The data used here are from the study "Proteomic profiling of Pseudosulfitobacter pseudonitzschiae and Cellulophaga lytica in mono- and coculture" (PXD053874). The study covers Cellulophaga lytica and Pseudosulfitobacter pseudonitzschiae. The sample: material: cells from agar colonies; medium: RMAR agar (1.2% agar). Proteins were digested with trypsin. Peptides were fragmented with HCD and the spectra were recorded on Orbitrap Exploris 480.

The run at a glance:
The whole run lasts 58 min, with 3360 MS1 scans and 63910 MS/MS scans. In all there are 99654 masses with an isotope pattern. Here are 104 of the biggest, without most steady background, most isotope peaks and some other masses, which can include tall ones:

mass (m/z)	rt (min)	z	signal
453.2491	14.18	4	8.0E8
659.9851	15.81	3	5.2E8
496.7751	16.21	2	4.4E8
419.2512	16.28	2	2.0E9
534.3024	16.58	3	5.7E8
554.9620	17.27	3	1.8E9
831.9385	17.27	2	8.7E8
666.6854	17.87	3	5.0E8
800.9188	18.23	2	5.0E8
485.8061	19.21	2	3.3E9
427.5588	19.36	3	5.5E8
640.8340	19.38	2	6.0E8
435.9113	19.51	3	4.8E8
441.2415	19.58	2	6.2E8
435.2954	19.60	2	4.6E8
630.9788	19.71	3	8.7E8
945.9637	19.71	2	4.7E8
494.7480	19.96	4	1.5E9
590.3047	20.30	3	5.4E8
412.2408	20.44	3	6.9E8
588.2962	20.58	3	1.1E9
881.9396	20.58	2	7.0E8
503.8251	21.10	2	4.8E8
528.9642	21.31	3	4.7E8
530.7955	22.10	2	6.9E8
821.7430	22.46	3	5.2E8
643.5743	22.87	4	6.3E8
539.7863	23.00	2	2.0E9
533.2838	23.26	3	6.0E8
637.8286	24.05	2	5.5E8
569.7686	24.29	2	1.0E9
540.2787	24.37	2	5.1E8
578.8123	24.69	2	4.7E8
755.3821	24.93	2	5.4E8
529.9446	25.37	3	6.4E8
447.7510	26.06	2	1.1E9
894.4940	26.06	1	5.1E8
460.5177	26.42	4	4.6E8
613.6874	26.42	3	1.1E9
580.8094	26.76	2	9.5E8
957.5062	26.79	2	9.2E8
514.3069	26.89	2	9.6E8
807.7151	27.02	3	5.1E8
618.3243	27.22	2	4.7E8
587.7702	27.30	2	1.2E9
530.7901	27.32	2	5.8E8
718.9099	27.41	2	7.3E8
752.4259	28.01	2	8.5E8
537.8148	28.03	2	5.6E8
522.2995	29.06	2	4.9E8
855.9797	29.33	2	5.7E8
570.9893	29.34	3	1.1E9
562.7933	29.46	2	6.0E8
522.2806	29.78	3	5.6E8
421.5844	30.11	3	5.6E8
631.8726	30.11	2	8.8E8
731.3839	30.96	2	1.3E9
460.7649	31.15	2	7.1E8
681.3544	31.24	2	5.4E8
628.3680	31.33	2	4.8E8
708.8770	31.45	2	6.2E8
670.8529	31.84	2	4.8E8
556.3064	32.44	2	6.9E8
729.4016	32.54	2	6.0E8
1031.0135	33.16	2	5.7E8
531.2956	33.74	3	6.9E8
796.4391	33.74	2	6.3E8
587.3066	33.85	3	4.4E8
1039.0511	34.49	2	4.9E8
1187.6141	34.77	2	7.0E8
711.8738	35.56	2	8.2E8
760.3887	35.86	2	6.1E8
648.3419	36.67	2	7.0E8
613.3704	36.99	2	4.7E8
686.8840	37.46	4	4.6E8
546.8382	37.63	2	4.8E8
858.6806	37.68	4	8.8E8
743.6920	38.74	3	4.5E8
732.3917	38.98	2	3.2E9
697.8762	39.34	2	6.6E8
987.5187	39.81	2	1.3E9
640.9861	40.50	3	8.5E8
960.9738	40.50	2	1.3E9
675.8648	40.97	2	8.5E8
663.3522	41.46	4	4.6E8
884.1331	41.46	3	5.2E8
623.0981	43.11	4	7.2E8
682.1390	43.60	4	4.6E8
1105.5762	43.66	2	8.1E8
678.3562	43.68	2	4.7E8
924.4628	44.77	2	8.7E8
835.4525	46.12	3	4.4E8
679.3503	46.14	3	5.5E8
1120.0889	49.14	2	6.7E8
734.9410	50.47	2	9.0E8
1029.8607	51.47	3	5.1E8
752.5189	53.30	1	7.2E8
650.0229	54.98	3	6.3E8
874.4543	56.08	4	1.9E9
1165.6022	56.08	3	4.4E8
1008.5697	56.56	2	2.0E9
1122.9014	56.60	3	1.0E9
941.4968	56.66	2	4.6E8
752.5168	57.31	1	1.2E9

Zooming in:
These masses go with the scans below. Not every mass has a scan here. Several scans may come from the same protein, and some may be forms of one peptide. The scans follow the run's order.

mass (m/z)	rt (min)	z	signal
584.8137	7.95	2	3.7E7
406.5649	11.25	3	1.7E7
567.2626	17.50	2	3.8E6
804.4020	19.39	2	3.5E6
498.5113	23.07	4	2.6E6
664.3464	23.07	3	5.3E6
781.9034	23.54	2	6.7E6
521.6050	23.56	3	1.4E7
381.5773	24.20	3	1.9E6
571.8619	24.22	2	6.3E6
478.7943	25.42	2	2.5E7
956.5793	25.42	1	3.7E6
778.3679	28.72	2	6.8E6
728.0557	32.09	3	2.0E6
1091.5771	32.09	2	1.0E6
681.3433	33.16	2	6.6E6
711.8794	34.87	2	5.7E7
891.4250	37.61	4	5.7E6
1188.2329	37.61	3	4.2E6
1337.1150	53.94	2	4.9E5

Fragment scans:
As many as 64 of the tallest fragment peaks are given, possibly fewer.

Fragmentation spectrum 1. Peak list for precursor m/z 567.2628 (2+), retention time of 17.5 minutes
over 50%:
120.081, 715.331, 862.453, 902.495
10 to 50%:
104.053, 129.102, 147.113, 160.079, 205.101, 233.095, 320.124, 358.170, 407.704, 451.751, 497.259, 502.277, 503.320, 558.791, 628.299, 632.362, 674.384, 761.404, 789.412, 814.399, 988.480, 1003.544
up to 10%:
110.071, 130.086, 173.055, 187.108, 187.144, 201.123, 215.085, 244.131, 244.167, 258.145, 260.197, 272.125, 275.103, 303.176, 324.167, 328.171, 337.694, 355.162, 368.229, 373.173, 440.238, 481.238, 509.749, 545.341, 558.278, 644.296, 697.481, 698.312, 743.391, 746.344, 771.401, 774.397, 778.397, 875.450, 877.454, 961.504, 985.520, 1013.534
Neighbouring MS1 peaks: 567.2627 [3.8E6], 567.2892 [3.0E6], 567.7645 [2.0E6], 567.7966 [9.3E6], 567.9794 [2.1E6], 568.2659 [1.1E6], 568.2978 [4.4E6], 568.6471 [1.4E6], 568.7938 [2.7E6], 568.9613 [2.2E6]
Leading candidate: none found

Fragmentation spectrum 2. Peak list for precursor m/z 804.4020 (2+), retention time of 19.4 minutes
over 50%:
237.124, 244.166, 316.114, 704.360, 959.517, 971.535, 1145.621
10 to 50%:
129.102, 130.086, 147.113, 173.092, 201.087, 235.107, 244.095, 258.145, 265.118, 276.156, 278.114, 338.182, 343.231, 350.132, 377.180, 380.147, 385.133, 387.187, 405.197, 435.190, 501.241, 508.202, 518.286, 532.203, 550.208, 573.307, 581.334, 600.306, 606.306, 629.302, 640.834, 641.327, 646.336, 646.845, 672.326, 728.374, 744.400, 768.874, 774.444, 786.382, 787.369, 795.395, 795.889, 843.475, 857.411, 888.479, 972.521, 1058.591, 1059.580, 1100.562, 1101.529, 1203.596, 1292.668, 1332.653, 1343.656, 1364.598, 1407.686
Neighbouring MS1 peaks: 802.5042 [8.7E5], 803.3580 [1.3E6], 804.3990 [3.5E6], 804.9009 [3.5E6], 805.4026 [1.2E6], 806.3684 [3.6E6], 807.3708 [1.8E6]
Leading candidate: AEDFSVANKQLEEK (confidence 99%)
From: Phosphoglucomutase/phosphomannomutase alpha/beta/alpha domain I (Celly_2561, F0RIN4)
What each peak is: 129.102 -> y1-H2O+; 130.086 -> y1-NH3+; 147.113 -> y1+; 173.092 -> a2+; 201.087 -> b2+; 235.107 -> internal FS; 258.145 -> y2-H2O+; 276.156 -> y2+; 316.114 -> b3+; 387.187 -> y3-H2O+; 405.197 -> y3+; 518.286 -> y4+; 532.203 -> b5-H2O+; 550.208 -> b5+; 573.307 -> y10++; 629.302 -> y5-NH3+; 646.336 -> y5+; 646.845 -> y11++; 704.360 -> y12++; 768.874 -> y13++; 774.444 -> y6+; 795.395 -> parent-H2O++; 795.889 -> parent-NH3++; 888.479 -> y7+; 959.517 -> y8+; 1058.591 -> y9+; 1145.621 -> y10+; 1203.596 -> b11+; 1292.668 -> y11+; 1332.653 -> b12+; 1407.686 -> y12+
Probably mixed in: TYDQEGAVYTHVPK, 2+, precursor 804.39. Ions: 244.166 -> y2+; 265.118 -> b2+; 380.147 -> b3+; 508.202 -> b4+; 744.400 -> y6+; 843.475 -> y7+; 971.535 -> y9+; 1343.656 -> y12+

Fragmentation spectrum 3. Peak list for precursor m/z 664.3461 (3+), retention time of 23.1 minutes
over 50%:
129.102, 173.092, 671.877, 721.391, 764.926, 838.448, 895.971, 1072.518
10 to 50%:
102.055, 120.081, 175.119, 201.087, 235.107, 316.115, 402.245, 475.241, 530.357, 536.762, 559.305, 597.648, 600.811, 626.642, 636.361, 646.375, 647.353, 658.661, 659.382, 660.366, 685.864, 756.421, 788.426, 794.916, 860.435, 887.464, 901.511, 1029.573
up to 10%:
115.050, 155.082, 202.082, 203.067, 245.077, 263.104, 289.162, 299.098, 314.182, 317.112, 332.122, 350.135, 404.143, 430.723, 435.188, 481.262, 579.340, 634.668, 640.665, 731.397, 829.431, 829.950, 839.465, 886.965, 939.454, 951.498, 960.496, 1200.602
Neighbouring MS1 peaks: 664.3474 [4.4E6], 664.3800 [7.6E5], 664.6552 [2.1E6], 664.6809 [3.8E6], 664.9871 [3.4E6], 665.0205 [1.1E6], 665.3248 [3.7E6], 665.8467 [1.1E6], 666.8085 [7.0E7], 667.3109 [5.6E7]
Against scan 2, this peptide measures about 383.23 Da heavier. The peaks in common include that scan's b2+ and b3+. Moved by the same mass, divided by the ion's charge: scan 2's y2+ to 659.382 (y5+ here), y3+ to 788.426 (y6+ here), y4+ to 901.511 (y7+ here), y5+ to 1029.573 (y8+ here), y10++ to 764.926 (y13++ here).
Leading candidate: AEDFSVANKQLEEKINR (confidence 99%)
From: Phosphoglucomutase/phosphomannomutase alpha/beta/alpha domain I (Celly_2561, F0RIN4)
What each peak is: 102.055 -> imm(E); 120.081 -> imm(F); 173.092 -> a2+; 175.119 -> y1+; 201.087 -> b2+; 235.107 -> internal FS; 245.077 -> internal ED; 263.104 -> internal DF; 289.162 -> y2+; 314.182 -> internal ANK; 316.115 -> b3+; 332.122 -> internal DFS-H2O; 350.135 -> internal DFS; 402.245 -> y3+; 536.762 -> b10-H2O++; 579.340 -> y9++; 597.648 -> y15+++; 636.361 -> y10++; 640.665 -> y16+++; 659.382 -> y5+; 671.877 -> y11++; 756.421 -> y13-NH3++; 764.926 -> y13++; 788.426 -> y6+; 829.950 -> y14-NH3++; 886.965 -> y15-H2O++; 887.464 -> y15-NH3++; 895.971 -> y15++; 901.511 -> y7+; 951.498 -> y16-H2O++; 960.496 -> y16++; 1029.573 -> y8+

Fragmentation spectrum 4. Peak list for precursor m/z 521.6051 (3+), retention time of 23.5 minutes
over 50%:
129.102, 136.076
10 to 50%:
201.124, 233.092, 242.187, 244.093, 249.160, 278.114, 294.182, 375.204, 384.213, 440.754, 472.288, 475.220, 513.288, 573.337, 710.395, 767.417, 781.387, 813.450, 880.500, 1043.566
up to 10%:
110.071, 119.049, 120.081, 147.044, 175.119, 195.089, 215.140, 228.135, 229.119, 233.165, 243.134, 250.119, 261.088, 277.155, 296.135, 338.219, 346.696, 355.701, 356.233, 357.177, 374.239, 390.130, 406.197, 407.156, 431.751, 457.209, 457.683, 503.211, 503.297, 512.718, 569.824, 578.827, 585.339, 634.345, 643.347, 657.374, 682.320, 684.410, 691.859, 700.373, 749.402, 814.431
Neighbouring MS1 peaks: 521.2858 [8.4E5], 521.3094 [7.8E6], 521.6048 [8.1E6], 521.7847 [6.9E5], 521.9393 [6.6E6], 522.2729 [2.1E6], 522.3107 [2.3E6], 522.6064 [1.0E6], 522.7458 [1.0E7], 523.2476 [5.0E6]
Leading candidate: YNEIYIGHTPVTR (confidence 99%)
From: Metallophosphoesterase (Celly_1132, F0RFL2)
What each peak is: 110.071 -> imm(H); 136.076 -> imm(Y); 175.119 -> y1+; 195.089 -> internal GH; 201.124 -> internal VT; 215.140 -> internal EI-CO; 228.135 -> y4-NH3++; 243.134 -> internal EI; 244.093 -> internal NE; 249.160 -> internal IY-CO; 250.119 -> a2+; 261.088 -> b2-NH3+; 277.155 -> internal IY; 278.114 -> b2+; 296.135 -> internal GHT; 346.696 -> y6-H2O++; 355.701 -> y6++; 357.177 -> internal NEI; 375.204 -> y7-H2O++; 384.213 -> y7++; 390.130 -> b3-NH3+; 406.197 -> internal EIY; 407.156 -> b3+; 431.751 -> y8-H2O++; 440.754 -> y8++; 472.288 -> y4+; 503.211 -> b4-NH3+; 569.824 -> y10-H2O++; 573.337 -> y5+; 578.827 -> y10++; 634.345 -> y11-H2O++; 643.347 -> y11++; 691.859 -> y12-NH3++; 700.373 -> y12++; 710.395 -> y6+; 749.402 -> y7-H2O+; 767.417 -> y7+; 880.500 -> y8+; 1043.566 -> y9+

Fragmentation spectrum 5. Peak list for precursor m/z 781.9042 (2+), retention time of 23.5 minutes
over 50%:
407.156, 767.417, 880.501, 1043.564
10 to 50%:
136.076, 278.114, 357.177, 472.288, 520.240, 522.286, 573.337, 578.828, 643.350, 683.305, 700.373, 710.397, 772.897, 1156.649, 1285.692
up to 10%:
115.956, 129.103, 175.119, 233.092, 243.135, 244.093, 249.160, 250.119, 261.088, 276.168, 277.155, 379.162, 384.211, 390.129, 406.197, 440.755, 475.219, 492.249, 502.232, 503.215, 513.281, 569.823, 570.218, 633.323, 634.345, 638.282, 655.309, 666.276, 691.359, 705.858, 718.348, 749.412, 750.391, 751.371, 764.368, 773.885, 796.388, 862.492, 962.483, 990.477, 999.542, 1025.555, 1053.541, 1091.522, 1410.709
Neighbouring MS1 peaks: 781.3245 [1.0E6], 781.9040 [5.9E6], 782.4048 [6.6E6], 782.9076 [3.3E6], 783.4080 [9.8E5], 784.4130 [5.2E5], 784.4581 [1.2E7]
The same neutral mass as scan 4, at another charge and at about the same time. The peaks in common include scan 4's y7+, y7++, y8+, y8++, y9+, y10++, y11++ and y12++.
Leading candidate: YNEIYIGHTPVTR (confidence 99%)
From: Metallophosphoesterase (Celly_1132, F0RFL2)
What each peak is: 136.076 -> imm(Y); 175.119 -> y1+; 243.135 -> internal EI; 244.093 -> internal NE; 249.160 -> internal IY-CO; 250.119 -> a2+; 261.088 -> b2-NH3+; 276.168 -> y2+; 277.155 -> internal IY; 278.114 -> b2+; 357.177 -> internal NEI; 379.162 -> a3+; 384.211 -> y7++; 390.129 -> b3-NH3+; 406.197 -> internal EIY; 407.156 -> b3+; 440.755 -> y8++; 472.288 -> y4+; 492.249 -> a4+; 502.232 -> b4-H2O+; 503.215 -> b4-NH3+; 513.281 -> y9-H2O++; 520.240 -> b4+; 522.286 -> y9++; 569.823 -> y10-H2O++; 573.337 -> y5+; 578.828 -> y10++; 634.345 -> y11-H2O++; 643.350 -> y11++; 655.309 -> a5+; 666.276 -> b5-NH3+; 683.305 -> b5+; 691.359 -> y12-H2O++; 700.373 -> y12++; 710.397 -> y6+; 749.412 -> y7-H2O+; 750.391 -> y7-NH3+; 767.417 -> y7+; 772.897 -> parent-H2O++; 796.388 -> b6+; 862.492 -> y8-H2O+; 880.501 -> y8+; 990.477 -> b8+; 1025.555 -> y9-H2O+; 1043.564 -> y9+; 1091.522 -> b9+; 1156.649 -> y10+; 1285.692 -> y11+

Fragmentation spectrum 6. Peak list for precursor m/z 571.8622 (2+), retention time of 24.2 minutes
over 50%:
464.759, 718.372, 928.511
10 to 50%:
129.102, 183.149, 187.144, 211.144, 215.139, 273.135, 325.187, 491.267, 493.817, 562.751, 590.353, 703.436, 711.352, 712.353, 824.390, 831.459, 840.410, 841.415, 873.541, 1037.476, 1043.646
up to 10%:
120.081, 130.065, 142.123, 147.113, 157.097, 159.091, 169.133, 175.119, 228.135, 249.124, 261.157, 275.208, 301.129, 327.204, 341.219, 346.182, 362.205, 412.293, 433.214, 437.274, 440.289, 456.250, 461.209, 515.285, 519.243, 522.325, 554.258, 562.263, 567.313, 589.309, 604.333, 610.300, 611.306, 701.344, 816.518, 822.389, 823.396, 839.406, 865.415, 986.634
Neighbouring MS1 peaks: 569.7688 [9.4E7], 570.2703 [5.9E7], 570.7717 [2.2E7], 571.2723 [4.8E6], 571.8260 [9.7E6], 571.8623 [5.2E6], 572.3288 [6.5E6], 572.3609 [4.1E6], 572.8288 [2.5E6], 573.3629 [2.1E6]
Leading candidate: VGLGIIVSEKK (confidence 99%)
From: GCN5-related N-acetyltransferase (Celly_0006, F0REP9)
What each peak is: 129.102 -> a2+; 147.113 -> y1+; 157.097 -> b2+; 228.135 -> internal GLG; 275.208 -> y2+; 327.204 -> b4+; 341.219 -> internal GLGI; 412.293 -> a5+; 437.274 -> y8++; 440.289 -> b5+; 493.817 -> y9++; 522.325 -> y10++; 590.353 -> y5+; 703.436 -> y6+; 816.518 -> y7+; 873.541 -> y8+; 986.634 -> y9+; 1043.646 -> y10+

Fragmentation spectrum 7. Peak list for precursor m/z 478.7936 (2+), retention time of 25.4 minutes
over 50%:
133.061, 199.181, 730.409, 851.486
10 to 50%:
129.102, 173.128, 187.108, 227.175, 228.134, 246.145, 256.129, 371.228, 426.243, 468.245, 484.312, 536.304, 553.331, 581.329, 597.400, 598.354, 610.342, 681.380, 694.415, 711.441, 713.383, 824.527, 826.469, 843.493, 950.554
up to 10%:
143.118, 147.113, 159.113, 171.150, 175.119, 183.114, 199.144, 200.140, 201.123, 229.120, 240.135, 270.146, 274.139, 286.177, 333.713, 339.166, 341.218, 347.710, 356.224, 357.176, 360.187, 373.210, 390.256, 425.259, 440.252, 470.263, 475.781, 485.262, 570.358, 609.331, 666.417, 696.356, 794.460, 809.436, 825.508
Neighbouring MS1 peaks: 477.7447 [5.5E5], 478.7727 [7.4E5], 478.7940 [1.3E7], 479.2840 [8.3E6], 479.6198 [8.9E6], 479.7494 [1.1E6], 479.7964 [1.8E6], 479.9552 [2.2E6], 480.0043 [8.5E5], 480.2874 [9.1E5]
Leading candidate: ILKELNLN (confidence 99%)
From: Phosphoglucomutase/phosphomannomutase alpha/beta/alpha domain I (Celly_2561, F0RIN4)
What each peak is: 133.061 -> y1+; 199.181 -> a2+; 227.175 -> b2+; 228.134 -> y2-H2O+; 229.120 -> y2-NH3+; 246.145 -> y2+; 339.166 -> internal ELN-H2O; 341.218 -> internal LNL; 347.710 -> b6-NH3++; 356.224 -> b6++; 357.176 -> internal ELN; 360.187 -> y3+; 371.228 -> internal LKE; 470.263 -> internal ELNL; 484.312 -> b4+; 597.400 -> b5+; 694.415 -> b6-NH3+; 711.441 -> b6+; 713.383 -> y6-NH3+; 730.409 -> y6+; 824.527 -> b7+; 826.469 -> y7-NH3+; 843.493 -> y7+
Probably mixed in: ISSVVVGIAGQHIR, 3+, precursor 479.28. Ions: 175.119 -> y1+; 201.123 -> b2+; 425.259 -> y3+; 610.342 -> y5+; 681.380 -> y6+; 794.460 -> y7+; 851.486 -> y8+; 950.554 -> y9+

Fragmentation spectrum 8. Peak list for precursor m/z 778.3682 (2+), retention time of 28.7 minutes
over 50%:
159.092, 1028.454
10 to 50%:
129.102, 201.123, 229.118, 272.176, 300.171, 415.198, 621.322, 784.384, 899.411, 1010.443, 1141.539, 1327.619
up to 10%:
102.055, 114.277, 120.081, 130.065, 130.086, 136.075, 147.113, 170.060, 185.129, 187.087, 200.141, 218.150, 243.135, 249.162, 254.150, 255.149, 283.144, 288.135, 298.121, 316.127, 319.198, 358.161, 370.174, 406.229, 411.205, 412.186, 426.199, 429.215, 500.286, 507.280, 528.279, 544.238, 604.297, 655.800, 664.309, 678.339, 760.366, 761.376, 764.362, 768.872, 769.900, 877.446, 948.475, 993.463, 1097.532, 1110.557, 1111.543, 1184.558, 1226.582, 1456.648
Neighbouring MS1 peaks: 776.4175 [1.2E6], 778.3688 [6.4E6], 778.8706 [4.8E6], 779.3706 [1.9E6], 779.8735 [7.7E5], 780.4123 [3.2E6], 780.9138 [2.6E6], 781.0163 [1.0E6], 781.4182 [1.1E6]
Leading candidate: VEWIEDYNTSTAK (confidence 99%)
From: Phosphoglucomutase/phosphomannomutase alpha/beta/alpha domain I (Celly_2561, F0RIN4)
What each peak is: 102.055 -> imm(E); 129.102 -> y1-H2O+; 130.086 -> y1-NH3+; 136.075 -> imm(Y); 147.113 -> y1+; 159.092 -> imm(W); 200.141 -> y2-H2O+; 201.123 -> a2+; 218.150 -> y2+; 229.118 -> b2+; 243.135 -> internal IE; 272.176 -> internal WI-CO; 288.135 -> internal EW-CO; 298.121 -> internal EW-H2O; 300.171 -> internal WI; 316.127 -> internal EW; 319.198 -> y3+; 358.161 -> internal IED; 406.229 -> y4+; 411.205 -> internal EWI-H2O; 415.198 -> b3+; 429.215 -> internal EWI; 500.286 -> a4+; 507.280 -> y5+; 528.279 -> b4+; 544.238 -> internal WIED; 604.297 -> y6-NH3+; 621.322 -> y6+; 655.800 -> y11-NH3++; 664.309 -> y11++; 784.384 -> y7+; 899.411 -> y8+; 1010.443 -> y9-H2O+; 1028.454 -> y9+; 1141.539 -> y10+; 1327.619 -> y11+; 1456.648 -> y12+

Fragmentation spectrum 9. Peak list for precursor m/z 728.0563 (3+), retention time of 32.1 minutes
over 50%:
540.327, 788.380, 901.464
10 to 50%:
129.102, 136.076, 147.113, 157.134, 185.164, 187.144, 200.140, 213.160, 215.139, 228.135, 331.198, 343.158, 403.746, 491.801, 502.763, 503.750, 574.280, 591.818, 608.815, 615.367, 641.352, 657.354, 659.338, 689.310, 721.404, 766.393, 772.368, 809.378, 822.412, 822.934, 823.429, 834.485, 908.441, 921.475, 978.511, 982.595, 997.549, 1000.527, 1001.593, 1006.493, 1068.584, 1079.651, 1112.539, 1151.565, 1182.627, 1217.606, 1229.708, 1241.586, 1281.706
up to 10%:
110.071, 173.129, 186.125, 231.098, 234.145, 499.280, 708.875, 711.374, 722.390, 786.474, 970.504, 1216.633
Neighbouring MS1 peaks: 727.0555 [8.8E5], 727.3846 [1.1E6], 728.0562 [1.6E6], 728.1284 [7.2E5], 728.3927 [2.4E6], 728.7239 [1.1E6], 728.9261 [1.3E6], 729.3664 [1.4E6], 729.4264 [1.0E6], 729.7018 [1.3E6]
Leading candidate: TLQLHQIYANVLVDNEPSK (confidence 99%)
From: GCN5-related N-acetyltransferase (Celly_0006, F0REP9)
What each peak is: 110.071 -> imm(H); 129.102 -> y1-H2O+; 136.076 -> imm(Y); 147.113 -> y1+; 185.164 -> internal VL-CO; 187.144 -> a2+; 213.160 -> internal VL; 215.139 -> b2+; 234.145 -> y2+; 331.198 -> y3+; 499.280 -> b8++; 574.280 -> y5+; 591.818 -> b10++; 641.352 -> b11++; 689.310 -> y6+; 721.404 -> b6+; 788.380 -> y7+; 834.485 -> b7+; 901.464 -> y8+; 997.549 -> b8+; 1000.527 -> y9+; 1068.584 -> b9+; 1182.627 -> b10+; 1281.706 -> b11+

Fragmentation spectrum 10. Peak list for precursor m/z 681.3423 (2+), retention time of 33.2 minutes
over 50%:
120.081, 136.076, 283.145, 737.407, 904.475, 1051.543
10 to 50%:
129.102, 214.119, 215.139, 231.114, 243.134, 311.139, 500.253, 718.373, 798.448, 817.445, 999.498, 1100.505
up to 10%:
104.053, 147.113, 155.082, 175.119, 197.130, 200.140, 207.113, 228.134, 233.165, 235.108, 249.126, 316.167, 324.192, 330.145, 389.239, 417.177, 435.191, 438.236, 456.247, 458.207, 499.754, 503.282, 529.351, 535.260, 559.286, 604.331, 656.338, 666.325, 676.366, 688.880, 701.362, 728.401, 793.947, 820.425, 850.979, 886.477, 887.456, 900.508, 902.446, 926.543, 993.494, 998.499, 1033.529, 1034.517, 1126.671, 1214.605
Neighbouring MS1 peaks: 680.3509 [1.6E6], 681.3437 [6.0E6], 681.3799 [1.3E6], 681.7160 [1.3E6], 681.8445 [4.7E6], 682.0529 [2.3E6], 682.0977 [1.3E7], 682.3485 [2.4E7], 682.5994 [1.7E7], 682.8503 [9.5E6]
Leading candidate: FYFSVNTNLEK (confidence 99%)
From: Phosphoglucomutase/phosphomannomutase alpha/beta/alpha domain I (Celly_2561, F0RIN4)
What each peak is: 120.081 -> imm(F); 129.102 -> y1-H2O+; 136.076 -> imm(Y); 147.113 -> y1+; 200.140 -> internal NL-CO; 207.113 -> internal FS-CO; 214.119 -> internal VN; 215.139 -> internal LE-CO; 228.134 -> internal NL; 235.108 -> internal FS; 243.134 -> internal LE; 283.145 -> a2+; 311.139 -> b2+; 389.239 -> y3+; 458.207 -> b3+; 503.282 -> y4+; 604.331 -> y5+; 718.373 -> y6+; 817.445 -> y7+; 904.475 -> y8+; 1033.529 -> y9-H2O+; 1034.517 -> y9-NH3+; 1051.543 -> y9+; 1214.605 -> y10+

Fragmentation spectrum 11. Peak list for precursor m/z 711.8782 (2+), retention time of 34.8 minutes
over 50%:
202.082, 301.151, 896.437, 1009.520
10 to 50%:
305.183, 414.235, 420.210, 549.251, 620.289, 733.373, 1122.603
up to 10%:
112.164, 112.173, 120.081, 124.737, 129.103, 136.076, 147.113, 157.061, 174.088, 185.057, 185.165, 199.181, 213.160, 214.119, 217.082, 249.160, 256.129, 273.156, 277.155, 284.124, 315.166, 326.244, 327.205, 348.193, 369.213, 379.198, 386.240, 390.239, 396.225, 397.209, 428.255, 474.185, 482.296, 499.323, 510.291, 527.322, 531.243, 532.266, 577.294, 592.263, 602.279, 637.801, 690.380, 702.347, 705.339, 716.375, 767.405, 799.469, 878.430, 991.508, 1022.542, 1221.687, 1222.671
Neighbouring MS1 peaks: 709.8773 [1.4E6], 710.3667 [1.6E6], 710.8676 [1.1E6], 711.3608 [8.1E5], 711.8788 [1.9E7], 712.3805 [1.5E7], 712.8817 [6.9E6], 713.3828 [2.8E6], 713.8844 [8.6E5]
Leading candidate: SNVLIYIAEDGTK (confidence 99%)
From: Phosphoglucomutase/phosphomannomutase alpha/beta/alpha domain I (Celly_2561, F0RIN4)
What each peak is: 129.103 -> y1-H2O+; 136.076 -> imm(Y); 147.113 -> y1+; 174.088 -> a2+; 185.057 -> b2-NH3+; 185.165 -> internal VL-CO; 202.082 -> b2+; 213.160 -> internal VL; 214.119 -> internal NV; 249.160 -> internal IY-CO; 273.156 -> a3+; 277.155 -> internal IY; 284.124 -> b3-NH3+; 301.151 -> b3+; 305.183 -> y3+; 326.244 -> internal VLI; 327.205 -> internal NVL; 348.193 -> internal YIA; 386.240 -> a4+; 390.239 -> internal LIY; 396.225 -> b4-H2O+; 397.209 -> b4-NH3+; 414.235 -> b4+; 420.210 -> y4+; 499.323 -> a5+; 510.291 -> b5-NH3+; 527.322 -> b5+; 531.243 -> y5-H2O+; 549.251 -> y5+; 602.279 -> y6-H2O+; 620.289 -> y6+; 690.380 -> b6+; 733.373 -> y7+; 878.430 -> y8-H2O+; 896.437 -> y8+; 991.508 -> y9-H2O+; 1009.520 -> y9+; 1122.603 -> y10+

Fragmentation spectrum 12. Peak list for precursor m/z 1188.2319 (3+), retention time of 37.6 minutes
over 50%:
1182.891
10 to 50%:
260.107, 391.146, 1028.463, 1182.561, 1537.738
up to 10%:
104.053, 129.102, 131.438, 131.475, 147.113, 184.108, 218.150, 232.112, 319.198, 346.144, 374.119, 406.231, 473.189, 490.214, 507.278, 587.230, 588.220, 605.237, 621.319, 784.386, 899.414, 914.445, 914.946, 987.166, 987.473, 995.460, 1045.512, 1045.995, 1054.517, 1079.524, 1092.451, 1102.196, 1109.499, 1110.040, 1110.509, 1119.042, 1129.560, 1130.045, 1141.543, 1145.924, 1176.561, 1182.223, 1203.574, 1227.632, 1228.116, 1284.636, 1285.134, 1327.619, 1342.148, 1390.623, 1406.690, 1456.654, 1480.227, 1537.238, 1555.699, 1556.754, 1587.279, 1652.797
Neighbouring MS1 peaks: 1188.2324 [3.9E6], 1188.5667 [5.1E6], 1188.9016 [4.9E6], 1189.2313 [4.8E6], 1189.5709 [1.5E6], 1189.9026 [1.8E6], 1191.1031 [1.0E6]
Against scan 8, this peptide measures about 2006.95 Da heavier. The peaks in common include that scan's y5+, y6+, y7+, y8+, y9+, y10+, y11+ and y12+.
Leading candidate: QMMVDFKDNPVTTIDGSKVEWIEDYNTSTAK (confidence 99%)
From: Phosphoglucomutase/phosphomannomutase alpha/beta/alpha domain I (Celly_2561, F0RIN4)
What each peak is: 104.053 -> imm(M); 129.102 -> y1-H2O+; 147.113 -> y1+; 218.150 -> y2+; 232.112 -> a2+; 260.107 -> b2+; 319.198 -> y3+; 346.144 -> internal MVD; 374.119 -> b3-NH3+; 391.146 -> b3+; 406.231 -> y4+; 473.189 -> b4-NH3+; 490.214 -> b4+; 507.278 -> y5+; 587.230 -> b5-H2O+; 588.220 -> b5-NH3+; 605.237 -> b5+; 621.319 -> y6+; 784.386 -> y7+; 899.414 -> y8+; 914.445 -> y16++; 914.946 -> y16++ iso1; 995.460 -> b18-H2O++; 1028.463 -> y9+; 1045.512 -> b19-NH3++; 1092.451 -> b9-NH3+; 1110.040 -> b20-NH3++; 1129.560 -> y20++; 1141.543 -> y10+; 1182.223 -> parent-H2O+++; 1182.561 -> parent-NH3+++; 1182.891 -> parent-NH3+++ iso1; 1284.636 -> y23++; 1285.134 -> y23++ iso1; 1327.619 -> y11+; 1342.148 -> y24++; 1456.654 -> y12+; 1537.238 -> y27++; 1537.738 -> y13-H2O+

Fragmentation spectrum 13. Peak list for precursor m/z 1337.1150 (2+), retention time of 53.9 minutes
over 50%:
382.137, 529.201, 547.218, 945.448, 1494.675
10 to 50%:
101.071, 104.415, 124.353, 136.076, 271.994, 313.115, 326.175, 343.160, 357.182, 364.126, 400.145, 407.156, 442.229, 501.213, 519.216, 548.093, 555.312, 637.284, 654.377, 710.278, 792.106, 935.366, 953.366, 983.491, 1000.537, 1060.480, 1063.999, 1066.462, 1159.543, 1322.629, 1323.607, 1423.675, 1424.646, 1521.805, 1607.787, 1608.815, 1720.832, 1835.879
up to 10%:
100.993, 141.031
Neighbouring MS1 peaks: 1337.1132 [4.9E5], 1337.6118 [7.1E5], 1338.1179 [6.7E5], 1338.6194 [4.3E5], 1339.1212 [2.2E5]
Leading candidate: AN[-17.0265]GSSFYQDLIATYVDC[+71.0371]GFYKEK (confidence 35%); else none of these (confidence 65%)
From: Phosphoglucomutase/phosphomannomutase alpha/beta/alpha domain I (Celly_2561, F0RIN4), if the peptide is right
What each peak is: 101.071 -> imm(Q); 136.076 -> imm(Y); 313.115 -> b4+; 382.137 -> b5-H2O+; 400.145 -> b5+; 407.156 -> internal YQD; 519.216 -> a6+; 529.201 -> b6-H2O+; 547.218 -> b6+; 710.278 -> b7+; 935.366 -> b9-H2O+; 945.448 -> y7+; 953.366 -> b9+; 1060.480 -> y8+; 1063.999 -> y17++; 1066.462 -> b10+; 1159.543 -> y9+; 1322.629 -> y10+; 1423.675 -> y11+; 1494.675 -> y12+; 1607.787 -> y13+; 1720.832 -> y14+; 1835.879 -> y15+

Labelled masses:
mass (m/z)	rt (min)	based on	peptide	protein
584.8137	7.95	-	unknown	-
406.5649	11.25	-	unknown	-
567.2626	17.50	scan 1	unknown	-
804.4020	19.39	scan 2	AEDFSVANKQLEEK	Phosphoglucomutase/phosphomannomutase alpha/beta/alpha domain I (F0RIN4)
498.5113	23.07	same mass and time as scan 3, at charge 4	AEDFSVANKQLEEKINR	Phosphoglucomutase/phosphomannomutase alpha/beta/alpha domain I (F0RIN4)
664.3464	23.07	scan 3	AEDFSVANKQLEEKINR	Phosphoglucomutase/phosphomannomutase alpha/beta/alpha domain I (F0RIN4)
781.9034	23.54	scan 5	YNEIYIGHTPVTR	Metallophosphoesterase (F0RFL2)
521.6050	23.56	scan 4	YNEIYIGHTPVTR	Metallophosphoesterase (F0RFL2)
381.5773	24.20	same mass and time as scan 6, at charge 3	VGLGIIVSEKK	GCN5-related N-acetyltransferase (F0REP9)
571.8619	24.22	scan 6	VGLGIIVSEKK	GCN5-related N-acetyltransferase (F0REP9)
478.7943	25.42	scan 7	ILKELNLN	Phosphoglucomutase/phosphomannomutase alpha/beta/alpha domain I (F0RIN4)
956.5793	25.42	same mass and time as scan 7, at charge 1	ILKELNLN	Phosphoglucomutase/phosphomannomutase alpha/beta/alpha domain I (F0RIN4)
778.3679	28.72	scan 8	VEWIEDYNTSTAK	Phosphoglucomutase/phosphomannomutase alpha/beta/alpha domain I (F0RIN4)
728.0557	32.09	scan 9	TLQLHQIYANVLVDNEPSK	GCN5-related N-acetyltransferase (F0REP9)
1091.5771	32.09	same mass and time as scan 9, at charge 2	TLQLHQIYANVLVDNEPSK	GCN5-related N-acetyltransferase (F0REP9)
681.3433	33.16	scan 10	FYFSVNTNLEK	Phosphoglucomutase/phosphomannomutase alpha/beta/alpha domain I (F0RIN4)
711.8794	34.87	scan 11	SNVLIYIAEDGTK	Phosphoglucomutase/phosphomannomutase alpha/beta/alpha domain I (F0RIN4)
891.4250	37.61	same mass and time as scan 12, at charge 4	QMMVDFKDNPVTTIDGSKVEWIEDYNTSTAK	Phosphoglucomutase/phosphomannomutase alpha/beta/alpha domain I (F0RIN4)
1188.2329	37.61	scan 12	QMMVDFKDNPVTTIDGSKVEWIEDYNTSTAK	Phosphoglucomutase/phosphomannomutase alpha/beta/alpha domain I (F0RIN4)
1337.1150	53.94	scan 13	AN[-17.0265]GSSFYQDLIATYVDC[+71.0371]GFYKEK (only a guess)	Phosphoglucomutase/phosphomannomutase alpha/beta/alpha domain I (F0RIN4), if the peptide is right

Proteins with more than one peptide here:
- Scans 2, 3, 7, 8, 10, 11 and 12: 7 peptides of Phosphoglucomutase/phosphomannomutase alpha/beta/alpha domain I (Celly_2561, F0RIN4). These scans cover residues 463-493, 508-520 and 534-569 of its 569 residues. Scan 13 may belong here too.
- Scans 6 and 9: 2 peptides of GCN5-related N-acetyltransferase (Celly_0006, F0REP9). These scans cover residues 90-100 and 121-139 of its 174 residues.